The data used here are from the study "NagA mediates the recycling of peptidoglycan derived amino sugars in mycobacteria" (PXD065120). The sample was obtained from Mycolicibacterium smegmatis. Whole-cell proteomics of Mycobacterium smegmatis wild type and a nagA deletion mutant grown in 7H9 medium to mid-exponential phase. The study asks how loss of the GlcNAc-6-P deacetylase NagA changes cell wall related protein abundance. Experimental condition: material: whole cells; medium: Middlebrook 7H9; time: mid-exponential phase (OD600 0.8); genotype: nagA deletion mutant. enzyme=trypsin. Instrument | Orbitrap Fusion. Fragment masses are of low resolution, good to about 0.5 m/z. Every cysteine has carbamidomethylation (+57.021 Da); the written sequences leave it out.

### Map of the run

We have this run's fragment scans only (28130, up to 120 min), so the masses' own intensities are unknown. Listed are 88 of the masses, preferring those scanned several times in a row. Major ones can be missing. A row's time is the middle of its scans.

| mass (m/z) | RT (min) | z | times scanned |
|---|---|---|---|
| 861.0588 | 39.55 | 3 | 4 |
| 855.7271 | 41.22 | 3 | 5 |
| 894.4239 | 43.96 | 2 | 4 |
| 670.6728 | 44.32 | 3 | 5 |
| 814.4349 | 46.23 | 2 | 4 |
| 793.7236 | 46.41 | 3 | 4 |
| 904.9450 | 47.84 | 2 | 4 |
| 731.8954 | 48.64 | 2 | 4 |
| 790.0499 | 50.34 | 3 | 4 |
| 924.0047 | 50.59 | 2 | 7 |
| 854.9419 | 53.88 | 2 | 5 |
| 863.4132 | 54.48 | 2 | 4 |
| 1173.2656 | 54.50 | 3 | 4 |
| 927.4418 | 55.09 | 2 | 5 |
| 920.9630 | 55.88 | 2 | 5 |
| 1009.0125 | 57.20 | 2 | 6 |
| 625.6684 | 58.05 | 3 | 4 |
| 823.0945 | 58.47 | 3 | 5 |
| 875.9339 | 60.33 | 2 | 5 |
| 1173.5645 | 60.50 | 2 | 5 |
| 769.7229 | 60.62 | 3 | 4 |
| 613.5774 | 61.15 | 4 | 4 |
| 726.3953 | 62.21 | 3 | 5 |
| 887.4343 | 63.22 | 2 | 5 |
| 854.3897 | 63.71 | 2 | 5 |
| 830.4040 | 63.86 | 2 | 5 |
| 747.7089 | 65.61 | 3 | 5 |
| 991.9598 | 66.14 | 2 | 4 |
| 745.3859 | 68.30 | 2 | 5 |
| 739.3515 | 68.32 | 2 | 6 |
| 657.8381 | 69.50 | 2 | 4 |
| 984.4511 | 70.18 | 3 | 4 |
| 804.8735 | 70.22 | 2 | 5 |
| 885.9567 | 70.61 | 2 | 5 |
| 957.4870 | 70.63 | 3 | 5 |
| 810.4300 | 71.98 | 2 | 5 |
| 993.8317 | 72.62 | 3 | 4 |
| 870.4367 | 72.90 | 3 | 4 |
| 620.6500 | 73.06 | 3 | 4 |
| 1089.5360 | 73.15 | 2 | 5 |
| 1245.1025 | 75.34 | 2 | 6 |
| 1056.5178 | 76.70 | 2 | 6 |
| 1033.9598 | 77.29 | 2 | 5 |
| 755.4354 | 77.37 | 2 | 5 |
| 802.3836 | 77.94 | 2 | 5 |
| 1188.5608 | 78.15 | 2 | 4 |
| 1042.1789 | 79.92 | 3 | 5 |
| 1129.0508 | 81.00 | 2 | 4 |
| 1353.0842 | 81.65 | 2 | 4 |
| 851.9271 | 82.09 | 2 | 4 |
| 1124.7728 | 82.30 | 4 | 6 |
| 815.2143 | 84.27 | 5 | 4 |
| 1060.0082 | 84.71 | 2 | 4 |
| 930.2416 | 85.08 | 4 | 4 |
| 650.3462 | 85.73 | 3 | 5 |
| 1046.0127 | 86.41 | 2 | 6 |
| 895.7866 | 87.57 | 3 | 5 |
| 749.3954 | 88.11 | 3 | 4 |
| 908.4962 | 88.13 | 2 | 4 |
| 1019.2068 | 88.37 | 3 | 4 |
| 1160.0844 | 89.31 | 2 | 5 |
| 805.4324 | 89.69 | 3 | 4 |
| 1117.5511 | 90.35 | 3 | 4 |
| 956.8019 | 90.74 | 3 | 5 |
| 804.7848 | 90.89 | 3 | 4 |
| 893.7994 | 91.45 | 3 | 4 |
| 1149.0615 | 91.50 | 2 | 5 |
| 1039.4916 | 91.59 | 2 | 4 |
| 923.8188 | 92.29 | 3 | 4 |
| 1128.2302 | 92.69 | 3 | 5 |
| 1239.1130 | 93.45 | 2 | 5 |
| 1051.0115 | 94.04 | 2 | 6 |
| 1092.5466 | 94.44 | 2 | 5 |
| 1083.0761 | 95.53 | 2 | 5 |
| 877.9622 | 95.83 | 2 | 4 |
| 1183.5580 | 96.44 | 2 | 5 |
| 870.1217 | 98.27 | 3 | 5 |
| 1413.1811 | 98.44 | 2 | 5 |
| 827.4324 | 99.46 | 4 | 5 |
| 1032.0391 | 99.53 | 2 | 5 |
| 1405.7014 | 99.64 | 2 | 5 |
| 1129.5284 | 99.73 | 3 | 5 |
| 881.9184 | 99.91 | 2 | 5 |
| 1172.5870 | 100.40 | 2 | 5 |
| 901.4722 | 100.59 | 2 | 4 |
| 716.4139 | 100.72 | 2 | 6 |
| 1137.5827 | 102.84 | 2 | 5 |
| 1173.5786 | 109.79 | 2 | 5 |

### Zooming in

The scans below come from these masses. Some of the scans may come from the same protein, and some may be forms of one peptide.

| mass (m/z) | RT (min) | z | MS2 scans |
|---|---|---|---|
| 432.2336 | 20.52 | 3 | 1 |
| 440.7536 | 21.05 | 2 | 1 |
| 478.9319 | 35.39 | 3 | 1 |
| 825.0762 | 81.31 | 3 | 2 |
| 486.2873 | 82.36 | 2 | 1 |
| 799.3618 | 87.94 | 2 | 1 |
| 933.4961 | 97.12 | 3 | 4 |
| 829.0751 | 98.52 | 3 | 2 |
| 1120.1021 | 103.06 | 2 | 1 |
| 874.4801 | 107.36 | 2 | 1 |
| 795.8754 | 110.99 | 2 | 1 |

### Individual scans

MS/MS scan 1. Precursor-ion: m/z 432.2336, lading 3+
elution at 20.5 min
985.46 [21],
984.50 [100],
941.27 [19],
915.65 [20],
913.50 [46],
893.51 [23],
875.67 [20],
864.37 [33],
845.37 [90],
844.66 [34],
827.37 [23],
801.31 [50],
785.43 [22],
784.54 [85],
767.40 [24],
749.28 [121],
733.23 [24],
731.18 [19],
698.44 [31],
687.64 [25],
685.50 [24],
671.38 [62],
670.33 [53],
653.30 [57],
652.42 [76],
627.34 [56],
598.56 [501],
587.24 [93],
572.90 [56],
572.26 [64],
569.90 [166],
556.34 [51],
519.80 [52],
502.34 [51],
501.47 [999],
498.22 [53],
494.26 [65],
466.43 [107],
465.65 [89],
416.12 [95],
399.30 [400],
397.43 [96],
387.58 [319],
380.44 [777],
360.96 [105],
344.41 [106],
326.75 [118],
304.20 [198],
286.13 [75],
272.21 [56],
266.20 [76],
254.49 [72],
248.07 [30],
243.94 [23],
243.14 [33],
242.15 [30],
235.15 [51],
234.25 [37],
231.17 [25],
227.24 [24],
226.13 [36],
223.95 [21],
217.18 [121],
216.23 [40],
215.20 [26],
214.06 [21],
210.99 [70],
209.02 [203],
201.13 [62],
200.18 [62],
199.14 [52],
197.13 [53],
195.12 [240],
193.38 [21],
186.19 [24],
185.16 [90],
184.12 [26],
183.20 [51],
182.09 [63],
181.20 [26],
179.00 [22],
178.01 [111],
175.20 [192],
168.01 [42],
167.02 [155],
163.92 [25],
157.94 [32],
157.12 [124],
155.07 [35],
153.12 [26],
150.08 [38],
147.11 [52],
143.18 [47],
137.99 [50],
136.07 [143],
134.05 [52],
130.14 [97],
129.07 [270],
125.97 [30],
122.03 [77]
Suggested sequence: VGHAEIVREER
Estimated confidence: 0.99
Protein: Exodeoxyribonuclease III protein XthA (xthA, I7F6R7)
Fragment matches: 501.47 y8 2+, 380.44 y9 3+, 598.56 y10 2+, 399.30 y10 3+, 129.07 a2, 304.20 y2, 175.20 y1, 569.90 y9 2+, 157.12 b2, 217.18 y3 2+, 984.50 y8-NH3, 416.12 y3-NH3, 465.65 y7 2+, 266.20 a3, 494.26 b5, 985.46 y8-NH3 13C

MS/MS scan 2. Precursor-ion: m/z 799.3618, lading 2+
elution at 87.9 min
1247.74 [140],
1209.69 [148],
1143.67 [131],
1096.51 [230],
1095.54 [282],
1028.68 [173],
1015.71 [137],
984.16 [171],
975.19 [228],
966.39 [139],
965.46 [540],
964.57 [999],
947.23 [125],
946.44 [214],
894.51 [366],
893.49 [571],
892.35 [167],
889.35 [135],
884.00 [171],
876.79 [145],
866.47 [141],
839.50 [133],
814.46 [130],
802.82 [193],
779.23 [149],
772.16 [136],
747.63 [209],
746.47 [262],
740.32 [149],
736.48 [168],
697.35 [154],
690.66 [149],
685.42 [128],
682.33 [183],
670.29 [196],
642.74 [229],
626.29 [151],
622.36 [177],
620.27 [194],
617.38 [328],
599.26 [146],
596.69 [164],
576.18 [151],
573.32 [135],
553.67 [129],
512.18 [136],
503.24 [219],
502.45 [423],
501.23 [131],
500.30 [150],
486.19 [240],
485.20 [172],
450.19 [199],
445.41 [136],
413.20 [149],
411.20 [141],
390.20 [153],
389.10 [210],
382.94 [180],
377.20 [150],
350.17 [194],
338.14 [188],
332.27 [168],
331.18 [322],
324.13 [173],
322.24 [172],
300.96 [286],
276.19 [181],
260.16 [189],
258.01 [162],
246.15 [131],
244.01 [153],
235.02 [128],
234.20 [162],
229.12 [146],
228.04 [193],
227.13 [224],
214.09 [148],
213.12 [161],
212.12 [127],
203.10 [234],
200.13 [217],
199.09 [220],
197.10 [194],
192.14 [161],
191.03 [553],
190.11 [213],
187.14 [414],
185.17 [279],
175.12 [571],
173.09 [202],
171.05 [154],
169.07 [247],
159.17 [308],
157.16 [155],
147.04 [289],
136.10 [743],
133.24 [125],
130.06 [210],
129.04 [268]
Suggested sequence: SDGENMAFEDLLTR
Estimated confidence: 0.99
Protein: Transferase (MSMEG_0422, A0QPJ7)
Fragment matches: 964.57 y8, 893.49 y7, 175.12 y1 or a2, 965.46 y8 13C, 502.45 y4, 894.51 y7 13C, 617.38 y5, 1095.54 y9, 185.17 b2-H2O, 746.47 y6, 486.19 b5-NH3, 203.10 b2, 503.24 b5, 389.10 b4, 260.16 b3, 276.19 y2, 485.20 b5-H2O, 157.16 y1-H2O, 1209.69 y10

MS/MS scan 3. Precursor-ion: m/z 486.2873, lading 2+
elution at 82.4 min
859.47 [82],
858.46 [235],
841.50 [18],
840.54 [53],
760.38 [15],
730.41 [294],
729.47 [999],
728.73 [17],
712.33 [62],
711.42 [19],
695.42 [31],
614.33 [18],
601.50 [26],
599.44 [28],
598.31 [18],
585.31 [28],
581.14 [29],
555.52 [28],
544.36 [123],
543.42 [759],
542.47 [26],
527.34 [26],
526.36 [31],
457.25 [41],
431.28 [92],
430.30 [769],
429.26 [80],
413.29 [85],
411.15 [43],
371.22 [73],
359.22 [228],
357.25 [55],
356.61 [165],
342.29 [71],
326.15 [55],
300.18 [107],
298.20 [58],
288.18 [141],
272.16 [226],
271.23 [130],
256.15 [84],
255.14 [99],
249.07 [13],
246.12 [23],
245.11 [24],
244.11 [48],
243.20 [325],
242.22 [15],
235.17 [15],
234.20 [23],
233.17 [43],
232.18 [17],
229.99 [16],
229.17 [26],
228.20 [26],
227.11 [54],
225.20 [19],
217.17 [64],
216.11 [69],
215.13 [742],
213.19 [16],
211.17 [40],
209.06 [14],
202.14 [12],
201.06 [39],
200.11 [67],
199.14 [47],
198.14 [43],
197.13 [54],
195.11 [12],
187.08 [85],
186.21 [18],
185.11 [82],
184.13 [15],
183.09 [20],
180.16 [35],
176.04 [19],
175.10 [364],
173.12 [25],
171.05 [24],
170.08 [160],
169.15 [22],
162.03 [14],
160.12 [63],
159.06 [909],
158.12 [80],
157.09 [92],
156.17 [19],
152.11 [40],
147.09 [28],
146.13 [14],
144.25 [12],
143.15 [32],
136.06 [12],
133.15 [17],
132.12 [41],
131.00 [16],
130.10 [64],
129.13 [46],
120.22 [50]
Suggested sequence: LEWLAALR
Estimated confidence: 0.99
Protein: Exodeoxyribonuclease III protein XthA (xthA, I7F6R7)
Fragment matches: 729.47 y6, 159.06 immonium W, 430.30 y4, 543.42 y5, 215.13 a2, 175.10 y1, 243.20 b2, 730.41 y6 13C, 858.46 y7, 359.22 y3, 272.16 y5 2+, 288.18 y2, 271.23 y2-NH3, 544.36 y5 13C, 157.09 y1-H2O, 431.28 y4 13C, 413.29 y4-NH3, 859.47 y7 13C, 429.26 b3, 342.29 y3-NH3, 840.54 y7-H2O, 411.15 b3-H2O, 526.36 y5-NH3, 585.31 a5

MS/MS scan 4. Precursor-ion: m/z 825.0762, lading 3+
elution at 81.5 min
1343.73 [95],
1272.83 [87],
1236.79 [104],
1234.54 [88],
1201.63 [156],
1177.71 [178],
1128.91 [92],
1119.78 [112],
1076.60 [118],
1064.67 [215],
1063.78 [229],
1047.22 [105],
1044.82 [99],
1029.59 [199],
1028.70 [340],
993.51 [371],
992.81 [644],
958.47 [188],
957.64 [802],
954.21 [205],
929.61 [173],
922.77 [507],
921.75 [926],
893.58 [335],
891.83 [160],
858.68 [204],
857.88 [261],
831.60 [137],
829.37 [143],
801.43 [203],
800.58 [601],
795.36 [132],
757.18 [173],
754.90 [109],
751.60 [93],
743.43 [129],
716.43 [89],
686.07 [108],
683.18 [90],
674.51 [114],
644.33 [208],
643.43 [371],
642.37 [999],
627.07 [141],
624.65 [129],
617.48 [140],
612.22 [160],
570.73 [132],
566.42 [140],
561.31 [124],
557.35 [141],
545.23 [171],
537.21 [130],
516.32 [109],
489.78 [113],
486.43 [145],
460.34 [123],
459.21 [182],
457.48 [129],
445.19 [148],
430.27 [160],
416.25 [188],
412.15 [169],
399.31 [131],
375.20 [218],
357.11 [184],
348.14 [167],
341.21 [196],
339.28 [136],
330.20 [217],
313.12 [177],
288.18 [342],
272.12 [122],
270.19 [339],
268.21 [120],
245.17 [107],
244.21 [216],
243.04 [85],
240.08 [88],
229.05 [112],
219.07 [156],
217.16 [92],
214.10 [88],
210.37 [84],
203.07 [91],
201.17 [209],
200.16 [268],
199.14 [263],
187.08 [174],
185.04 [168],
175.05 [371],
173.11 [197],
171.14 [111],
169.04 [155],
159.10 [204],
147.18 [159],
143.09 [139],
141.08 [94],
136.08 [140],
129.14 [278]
Suggested sequence: MSEAAAAGADSLFPAGLRDPEGLAR
Estimated confidence: 0.99
Protein: Transferase (MSMEG_0422, A0QPJ7)
Fragment matches: 642.37 y6, 921.75 y18 2+, 992.81 y20 2+, 175.05 y1, 643.43 y6 13C, 1063.78 y22 2+, 330.20 b3-H2O, 341.21 y3-H2O, 416.25 y4, 545.23 y5, 348.14 b3, 219.07 b2, 457.48 y8 2+, 561.31 b6

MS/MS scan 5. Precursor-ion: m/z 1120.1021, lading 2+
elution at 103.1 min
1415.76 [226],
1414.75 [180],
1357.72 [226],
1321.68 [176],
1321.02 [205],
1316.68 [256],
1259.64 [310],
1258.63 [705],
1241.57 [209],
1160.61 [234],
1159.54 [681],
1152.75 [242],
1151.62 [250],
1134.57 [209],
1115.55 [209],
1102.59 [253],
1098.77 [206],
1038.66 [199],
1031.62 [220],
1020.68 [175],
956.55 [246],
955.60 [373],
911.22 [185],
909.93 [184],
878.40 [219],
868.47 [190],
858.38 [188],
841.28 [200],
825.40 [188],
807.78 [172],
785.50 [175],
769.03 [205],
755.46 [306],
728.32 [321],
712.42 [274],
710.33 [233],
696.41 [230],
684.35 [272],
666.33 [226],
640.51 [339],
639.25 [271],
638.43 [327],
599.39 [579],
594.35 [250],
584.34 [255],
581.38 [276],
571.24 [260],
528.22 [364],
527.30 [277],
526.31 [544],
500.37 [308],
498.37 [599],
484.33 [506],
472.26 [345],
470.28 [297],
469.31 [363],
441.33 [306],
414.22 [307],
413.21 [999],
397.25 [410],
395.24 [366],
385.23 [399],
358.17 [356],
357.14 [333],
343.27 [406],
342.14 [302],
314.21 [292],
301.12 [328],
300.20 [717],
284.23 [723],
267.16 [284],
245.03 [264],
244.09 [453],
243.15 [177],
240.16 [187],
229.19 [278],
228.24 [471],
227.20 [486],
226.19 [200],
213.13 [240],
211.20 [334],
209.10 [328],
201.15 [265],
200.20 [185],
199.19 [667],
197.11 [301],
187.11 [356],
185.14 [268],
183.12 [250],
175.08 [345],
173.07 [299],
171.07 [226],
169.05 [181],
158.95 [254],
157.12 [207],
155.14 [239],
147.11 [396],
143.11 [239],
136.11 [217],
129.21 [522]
Suggested sequence: LIEGLLDAGVVGFNLEDTVHK
Estimated confidence: 0.99
Protein: Transferase (MSMEG_0422, A0QPJ7)
Fragment matches: 413.21 b4, 284.23 y2, 1258.63 y11, 1159.54 y10, 199.19 a2, 498.37 a5, 599.39 y5, 526.31 b5, 129.21 y1-H2O, 484.33 y4, 227.20 b2, 385.23 a4, 147.11 y1, 955.60 y8, 395.24 b4-H2O, 209.10 b2-H2O, 728.32 y6, 1259.64 y11 13C, 414.22 b4 13C, 267.16 y2-NH3, 1102.59 y9, 956.55 y8 13C, 1160.61 y10 13C, 710.33 y6-H2O, 1357.72 y12, 825.40 b8, 1414.75 y13

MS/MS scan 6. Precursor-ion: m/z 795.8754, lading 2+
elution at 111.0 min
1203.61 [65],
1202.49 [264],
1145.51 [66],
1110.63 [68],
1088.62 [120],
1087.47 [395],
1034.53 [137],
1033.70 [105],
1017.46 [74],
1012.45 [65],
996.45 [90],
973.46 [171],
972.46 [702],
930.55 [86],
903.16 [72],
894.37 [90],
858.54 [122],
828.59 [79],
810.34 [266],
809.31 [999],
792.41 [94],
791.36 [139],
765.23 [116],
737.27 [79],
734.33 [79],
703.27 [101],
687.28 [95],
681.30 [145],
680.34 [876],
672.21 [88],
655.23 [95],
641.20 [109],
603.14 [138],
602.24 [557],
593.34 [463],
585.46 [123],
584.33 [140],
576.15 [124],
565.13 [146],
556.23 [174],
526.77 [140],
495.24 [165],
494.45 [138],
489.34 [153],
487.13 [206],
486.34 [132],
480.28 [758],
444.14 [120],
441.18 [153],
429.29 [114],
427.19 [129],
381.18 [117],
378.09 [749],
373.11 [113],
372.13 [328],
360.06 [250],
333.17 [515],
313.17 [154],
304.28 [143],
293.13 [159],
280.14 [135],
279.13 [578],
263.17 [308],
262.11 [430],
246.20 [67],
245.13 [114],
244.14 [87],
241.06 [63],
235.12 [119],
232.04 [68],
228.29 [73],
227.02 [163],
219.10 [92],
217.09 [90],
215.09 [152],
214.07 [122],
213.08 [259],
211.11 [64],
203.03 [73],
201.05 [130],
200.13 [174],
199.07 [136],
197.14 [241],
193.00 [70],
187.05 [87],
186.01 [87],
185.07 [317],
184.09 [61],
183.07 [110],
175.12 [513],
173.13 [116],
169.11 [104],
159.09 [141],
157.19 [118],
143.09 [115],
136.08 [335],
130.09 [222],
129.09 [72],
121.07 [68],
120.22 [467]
Suggested sequence: QLFDDYESLFASR
Estimated confidence: 0.99
Protein: Alanine and proline rich protein (MSMEG_0368, A0QPE3)
Fragment matches: 809.31 y7, 680.34 y6, 480.28 y4, 972.46 y8, 602.24 b5-NH3 or y10 2+, 333.17 y3, 175.12 y1, 120.22 immonium F, 593.34 y5, 262.11 y2, 1087.47 y9, 136.08 immonium Y, 372.13 b3-NH3, 810.34 y7 13C, 1202.49 y10, 973.46 y8 13C, 681.30 y6 13C, 791.36 y7-H2O, 1088.62 y9 13C, 245.13 y2-NH3, 373.11 b3-NH3 13C, 894.37 b7-NH3, 244.14 y2-H2O, 1203.61 y10 13C

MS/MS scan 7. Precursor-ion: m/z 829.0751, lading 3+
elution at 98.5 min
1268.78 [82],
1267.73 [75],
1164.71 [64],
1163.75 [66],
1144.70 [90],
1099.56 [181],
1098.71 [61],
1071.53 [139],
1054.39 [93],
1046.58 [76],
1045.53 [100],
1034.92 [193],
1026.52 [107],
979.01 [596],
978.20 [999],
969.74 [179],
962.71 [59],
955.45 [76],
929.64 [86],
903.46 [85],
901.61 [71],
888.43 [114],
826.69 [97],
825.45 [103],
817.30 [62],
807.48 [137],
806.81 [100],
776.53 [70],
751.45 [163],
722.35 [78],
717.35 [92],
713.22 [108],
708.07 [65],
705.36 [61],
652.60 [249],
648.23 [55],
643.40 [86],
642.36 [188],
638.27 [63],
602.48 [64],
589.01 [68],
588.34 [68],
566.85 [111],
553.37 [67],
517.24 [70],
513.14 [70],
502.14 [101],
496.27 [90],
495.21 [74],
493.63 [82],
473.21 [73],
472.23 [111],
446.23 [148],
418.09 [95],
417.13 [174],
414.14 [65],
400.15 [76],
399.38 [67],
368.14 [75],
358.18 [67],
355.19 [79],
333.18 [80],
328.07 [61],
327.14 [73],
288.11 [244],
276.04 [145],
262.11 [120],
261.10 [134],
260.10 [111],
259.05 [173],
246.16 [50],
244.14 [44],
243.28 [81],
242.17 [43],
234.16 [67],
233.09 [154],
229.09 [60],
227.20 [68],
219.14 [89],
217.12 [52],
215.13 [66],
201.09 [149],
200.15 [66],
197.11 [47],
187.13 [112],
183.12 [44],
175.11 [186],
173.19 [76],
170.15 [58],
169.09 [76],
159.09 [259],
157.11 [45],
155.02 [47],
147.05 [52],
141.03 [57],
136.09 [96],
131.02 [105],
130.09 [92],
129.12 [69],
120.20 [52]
Suggested sequence: VGLENVQLGFDNQPAWEAAAEAR
Estimated confidence: 0.99
Protein: Exodeoxyribonuclease III protein XthA (xthA, I7F6R7)
Fragment matches: 978.20 y18-H2O 2+, 159.09 immonium W, 175.11 y1, 446.23 y4, 1071.53 y10, 825.45 a8, 717.35 y7, 496.27 b5-NH3, 903.46 y8, 722.35 b7-H2O, 495.21 b5-H2O, 517.24 y5, 513.14 b5, 129.12 a2, 588.34 y6, 358.18 y3-NH3, 399.38 b4, 708.07 b13 2+, 229.09 y2-NH3, 120.20 immonium F, 246.16 y2, 242.17 a3

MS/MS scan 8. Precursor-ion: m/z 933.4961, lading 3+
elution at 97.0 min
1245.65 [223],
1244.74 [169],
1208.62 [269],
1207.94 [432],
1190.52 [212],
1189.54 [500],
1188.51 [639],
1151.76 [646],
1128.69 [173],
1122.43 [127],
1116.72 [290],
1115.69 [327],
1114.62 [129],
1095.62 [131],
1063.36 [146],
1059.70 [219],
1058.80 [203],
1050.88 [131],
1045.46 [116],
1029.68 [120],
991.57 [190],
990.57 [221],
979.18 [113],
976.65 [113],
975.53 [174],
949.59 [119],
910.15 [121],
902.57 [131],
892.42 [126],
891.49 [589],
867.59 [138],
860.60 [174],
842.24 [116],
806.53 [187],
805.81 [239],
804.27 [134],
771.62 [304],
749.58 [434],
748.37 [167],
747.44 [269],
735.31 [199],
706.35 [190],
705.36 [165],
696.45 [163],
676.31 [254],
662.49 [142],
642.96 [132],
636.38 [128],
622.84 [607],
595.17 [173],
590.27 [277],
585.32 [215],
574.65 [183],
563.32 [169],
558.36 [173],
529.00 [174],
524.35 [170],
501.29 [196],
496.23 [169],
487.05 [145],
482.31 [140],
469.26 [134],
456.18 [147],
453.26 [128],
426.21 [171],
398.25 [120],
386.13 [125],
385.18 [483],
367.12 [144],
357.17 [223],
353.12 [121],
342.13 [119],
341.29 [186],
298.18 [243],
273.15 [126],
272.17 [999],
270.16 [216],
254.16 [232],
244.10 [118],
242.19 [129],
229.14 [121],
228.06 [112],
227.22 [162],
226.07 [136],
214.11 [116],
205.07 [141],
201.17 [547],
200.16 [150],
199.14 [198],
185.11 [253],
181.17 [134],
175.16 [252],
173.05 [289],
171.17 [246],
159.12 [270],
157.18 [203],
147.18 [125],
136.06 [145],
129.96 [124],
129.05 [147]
Suggested sequence: AEALLALHRPGDPGVLPTVWDAWSAR
Estimated confidence: 0.99
Protein: Transferase (MSMEG_0422, A0QPJ7)
Fragment matches: 272.17 b3, 1188.51 y10, 622.84 b12 2+, 891.49 y7, 201.17 b2, 1189.54 y10 13C, 385.18 b4, 749.58 b15 2+, 1207.94 y22 2+, 1115.69 y20 2+, 590.27 y5, 159.12 immonium W, 175.16 y1, 254.16 b3-H2O, 990.57 y8 or y18 2+, 157.18 y1-H2O, 501.29 y4-H2O, 975.53 b9, 1244.74 b12, 705.36 y6, 892.42 y7 13C, 386.13 b4 13C, 229.14 y2-NH3, 976.65 b9 13C

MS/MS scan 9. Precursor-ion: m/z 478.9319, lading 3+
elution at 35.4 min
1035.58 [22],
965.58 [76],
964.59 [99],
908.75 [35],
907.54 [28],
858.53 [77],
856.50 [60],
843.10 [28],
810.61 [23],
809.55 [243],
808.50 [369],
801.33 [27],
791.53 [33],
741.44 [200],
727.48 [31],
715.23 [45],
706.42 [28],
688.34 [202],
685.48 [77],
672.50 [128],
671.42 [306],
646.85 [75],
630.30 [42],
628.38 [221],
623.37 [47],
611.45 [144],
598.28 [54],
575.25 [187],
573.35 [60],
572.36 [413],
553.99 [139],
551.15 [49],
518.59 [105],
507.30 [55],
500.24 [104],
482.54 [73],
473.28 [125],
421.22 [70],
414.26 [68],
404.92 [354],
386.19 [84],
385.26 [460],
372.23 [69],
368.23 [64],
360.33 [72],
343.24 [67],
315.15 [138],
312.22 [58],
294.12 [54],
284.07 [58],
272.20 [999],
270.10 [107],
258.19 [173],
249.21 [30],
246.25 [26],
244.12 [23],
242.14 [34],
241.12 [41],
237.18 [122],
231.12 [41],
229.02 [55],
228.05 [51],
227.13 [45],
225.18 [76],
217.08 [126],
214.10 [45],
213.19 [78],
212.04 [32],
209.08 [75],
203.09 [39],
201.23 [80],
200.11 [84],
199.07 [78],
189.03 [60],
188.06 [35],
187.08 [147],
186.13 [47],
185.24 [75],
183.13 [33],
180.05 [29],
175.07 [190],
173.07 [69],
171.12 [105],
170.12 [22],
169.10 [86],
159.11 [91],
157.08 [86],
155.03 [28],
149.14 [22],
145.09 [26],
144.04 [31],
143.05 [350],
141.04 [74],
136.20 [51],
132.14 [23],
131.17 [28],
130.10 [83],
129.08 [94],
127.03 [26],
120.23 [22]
Suggested sequence: AAADAAGVHVVINAR
Estimated confidence: 0.99
Protein: Transferase (MSMEG_0422, A0QPJ7)
Fragment matches: 572.36 y5, 808.50 y7, 404.92 y7 2+, 143.05 b2, 671.42 y6, 809.55 y7 13C, 175.07 y1, 611.45 y12 2+, 553.99 y11 2+, 672.50 y6 13C, 473.28 y4, 237.18 y4 2+, 518.59 y10 2+, 964.59 y9, 157.08 y1-H2O, 965.58 y9 13C, 646.85 y13 2+, 573.35 y5 13C, 907.54 y8, 246.25 y2, 1035.58 y10

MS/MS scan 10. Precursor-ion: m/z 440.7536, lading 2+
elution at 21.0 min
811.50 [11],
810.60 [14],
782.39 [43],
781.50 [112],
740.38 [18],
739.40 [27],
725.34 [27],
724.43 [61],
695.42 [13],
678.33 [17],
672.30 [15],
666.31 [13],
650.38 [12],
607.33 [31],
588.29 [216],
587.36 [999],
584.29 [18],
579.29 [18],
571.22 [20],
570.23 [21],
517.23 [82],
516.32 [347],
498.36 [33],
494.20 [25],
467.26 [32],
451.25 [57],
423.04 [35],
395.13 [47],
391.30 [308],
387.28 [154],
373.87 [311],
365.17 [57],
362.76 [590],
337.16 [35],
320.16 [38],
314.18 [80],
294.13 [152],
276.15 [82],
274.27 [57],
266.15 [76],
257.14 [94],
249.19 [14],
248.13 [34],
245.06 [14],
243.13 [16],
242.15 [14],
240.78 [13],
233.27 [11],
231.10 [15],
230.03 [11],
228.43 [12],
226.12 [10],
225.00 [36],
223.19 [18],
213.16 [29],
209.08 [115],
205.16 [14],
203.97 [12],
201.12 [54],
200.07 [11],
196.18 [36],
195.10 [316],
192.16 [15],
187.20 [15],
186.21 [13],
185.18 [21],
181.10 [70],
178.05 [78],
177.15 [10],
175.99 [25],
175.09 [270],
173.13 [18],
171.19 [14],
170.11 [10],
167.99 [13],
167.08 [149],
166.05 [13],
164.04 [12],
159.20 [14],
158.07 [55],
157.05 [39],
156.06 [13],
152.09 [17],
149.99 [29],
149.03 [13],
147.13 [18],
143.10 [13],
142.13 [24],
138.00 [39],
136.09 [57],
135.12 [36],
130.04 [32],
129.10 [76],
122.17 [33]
Against scan 1, the neutral mass is about 414.19 Da lighter. Shared peaks include that scan's b2, b5 and y1. Shifted by that mass, divided by the ion's charge: scan 1's y9 2+ to 362.76 (y6 2+ here), y10 2+ to 391.30 (y7 2+ here).
Suggested sequence: VGHAEIVR
Estimated confidence: 0.99
Protein: Exodeoxyribonuclease III protein XthA (xthA, I7F6R7)
Fragment matches: 587.36 y5, 362.76 y6 2+, 516.32 y4, 391.30 y7 2+, 175.09 y1, 588.29 y5 13C, 387.28 y3, 294.13 b3, 781.50 y7, 257.14 y2-NH3, 276.15 b3-H2O, 517.23 y4 13C, 266.15 a3, 129.10 a2, 724.43 y6, 274.27 y2, 365.17 b4, 158.07 y1-NH3, 782.39 y7 13C, 157.05 b2, 337.16 a4, 498.36 y4-H2O, 607.33 b6, 725.34 y6 13C, 494.20 b5

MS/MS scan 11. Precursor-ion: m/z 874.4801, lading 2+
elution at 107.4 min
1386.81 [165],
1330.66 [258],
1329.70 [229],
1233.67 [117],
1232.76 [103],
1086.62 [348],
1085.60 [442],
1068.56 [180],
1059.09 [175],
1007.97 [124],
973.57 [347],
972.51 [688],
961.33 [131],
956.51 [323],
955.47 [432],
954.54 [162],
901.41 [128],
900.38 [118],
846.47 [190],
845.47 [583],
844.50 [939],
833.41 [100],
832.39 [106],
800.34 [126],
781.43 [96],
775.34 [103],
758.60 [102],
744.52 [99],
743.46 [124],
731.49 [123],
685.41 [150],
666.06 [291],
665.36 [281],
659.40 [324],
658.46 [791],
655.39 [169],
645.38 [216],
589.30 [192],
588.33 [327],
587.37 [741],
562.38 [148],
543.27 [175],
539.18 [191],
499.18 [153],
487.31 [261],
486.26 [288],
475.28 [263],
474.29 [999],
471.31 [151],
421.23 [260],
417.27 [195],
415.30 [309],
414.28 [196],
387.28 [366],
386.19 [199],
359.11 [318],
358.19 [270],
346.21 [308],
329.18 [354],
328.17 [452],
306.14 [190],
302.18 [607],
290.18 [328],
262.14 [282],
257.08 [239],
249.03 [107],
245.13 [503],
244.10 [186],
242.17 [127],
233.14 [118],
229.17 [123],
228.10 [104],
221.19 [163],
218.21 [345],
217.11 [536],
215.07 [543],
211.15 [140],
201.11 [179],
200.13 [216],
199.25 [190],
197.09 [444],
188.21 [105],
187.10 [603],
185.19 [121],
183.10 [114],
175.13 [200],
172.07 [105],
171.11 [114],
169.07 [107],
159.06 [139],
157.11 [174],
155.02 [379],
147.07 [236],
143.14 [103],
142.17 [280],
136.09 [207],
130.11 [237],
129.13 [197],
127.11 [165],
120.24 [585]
Suggested sequence: ITFGPFLQWALGAQAK
Estimated confidence: 0.99
Protein: Transferase (MSMEG_0422, A0QPJ7)
Fragment matches: 474.29 y5, 844.50 y8, 658.46 y7, 587.37 y6, 972.51 y9, 187.10 a2, 120.24 immonium F, 845.47 y8 13C, 215.07 b2, 328.17 y3-H2O, 197.09 b2-H2O, 1085.60 y10, 1086.62 y10 13C, 973.57 y9 13C, 218.21 y2, 588.33 y6 13C, 659.40 y7 13C, 346.21 y3, 665.36 y12 2+, 475.28 y5 13C, 130.11 y1-NH3, 147.07 y1, 1329.70 y12, 200.13 y2-H2O, 645.38 b6-H2O, 129.13 y1-H2O, 417.27 y4, 1068.56 y10-NH3, 1386.81 y13, 159.06 immonium W, 1232.76 y11

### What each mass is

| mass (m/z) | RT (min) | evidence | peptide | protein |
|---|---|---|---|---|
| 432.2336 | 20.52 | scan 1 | VGHAEIVREER | xthA |
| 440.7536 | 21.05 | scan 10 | VGHAEIVR | xthA |
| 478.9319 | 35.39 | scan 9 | AAADAAGVHVVINAR | Transferase (A0QPJ7) |
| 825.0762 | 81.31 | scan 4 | MSEAAAAGADSLFPAGLRDPEGLAR | Transferase (A0QPJ7) |
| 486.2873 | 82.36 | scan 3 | LEWLAALR | xthA |
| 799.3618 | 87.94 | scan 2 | SDGENMAFEDLLTR | Transferase (A0QPJ7) |
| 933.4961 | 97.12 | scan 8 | AEALLALHRPGDPGVLPTVWDAWSAR | Transferase (A0QPJ7) |
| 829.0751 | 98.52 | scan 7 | VGLENVQLGFDNQPAWEAAAEAR | xthA |
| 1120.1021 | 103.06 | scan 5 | LIEGLLDAGVVGFNLEDTVHK | Transferase (A0QPJ7) |
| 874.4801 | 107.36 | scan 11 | ITFGPFLQWALGAQAK | Transferase (A0QPJ7) |
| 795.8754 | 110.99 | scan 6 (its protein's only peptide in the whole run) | QLFDDYESLFASR | Alanine and proline rich protein (A0QPE3) (rests on one peptide) |

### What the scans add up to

- Scans 1, 3, 7 and 10: 4 peptides of Exodeoxyribonuclease III protein XthA (xthA, I7F6R7). These scans cover residues 71-93, 124-131 and 234-244 of its 260 residues.
- Scans 2, 4, 5, 8, 9 and 11: 6 peptides of Transferase (MSMEG_0422, A0QPJ7). These scans cover residues 13-38, 62-75, 102-122, 142-156, 178-202 and 233-248 of its 255 residues.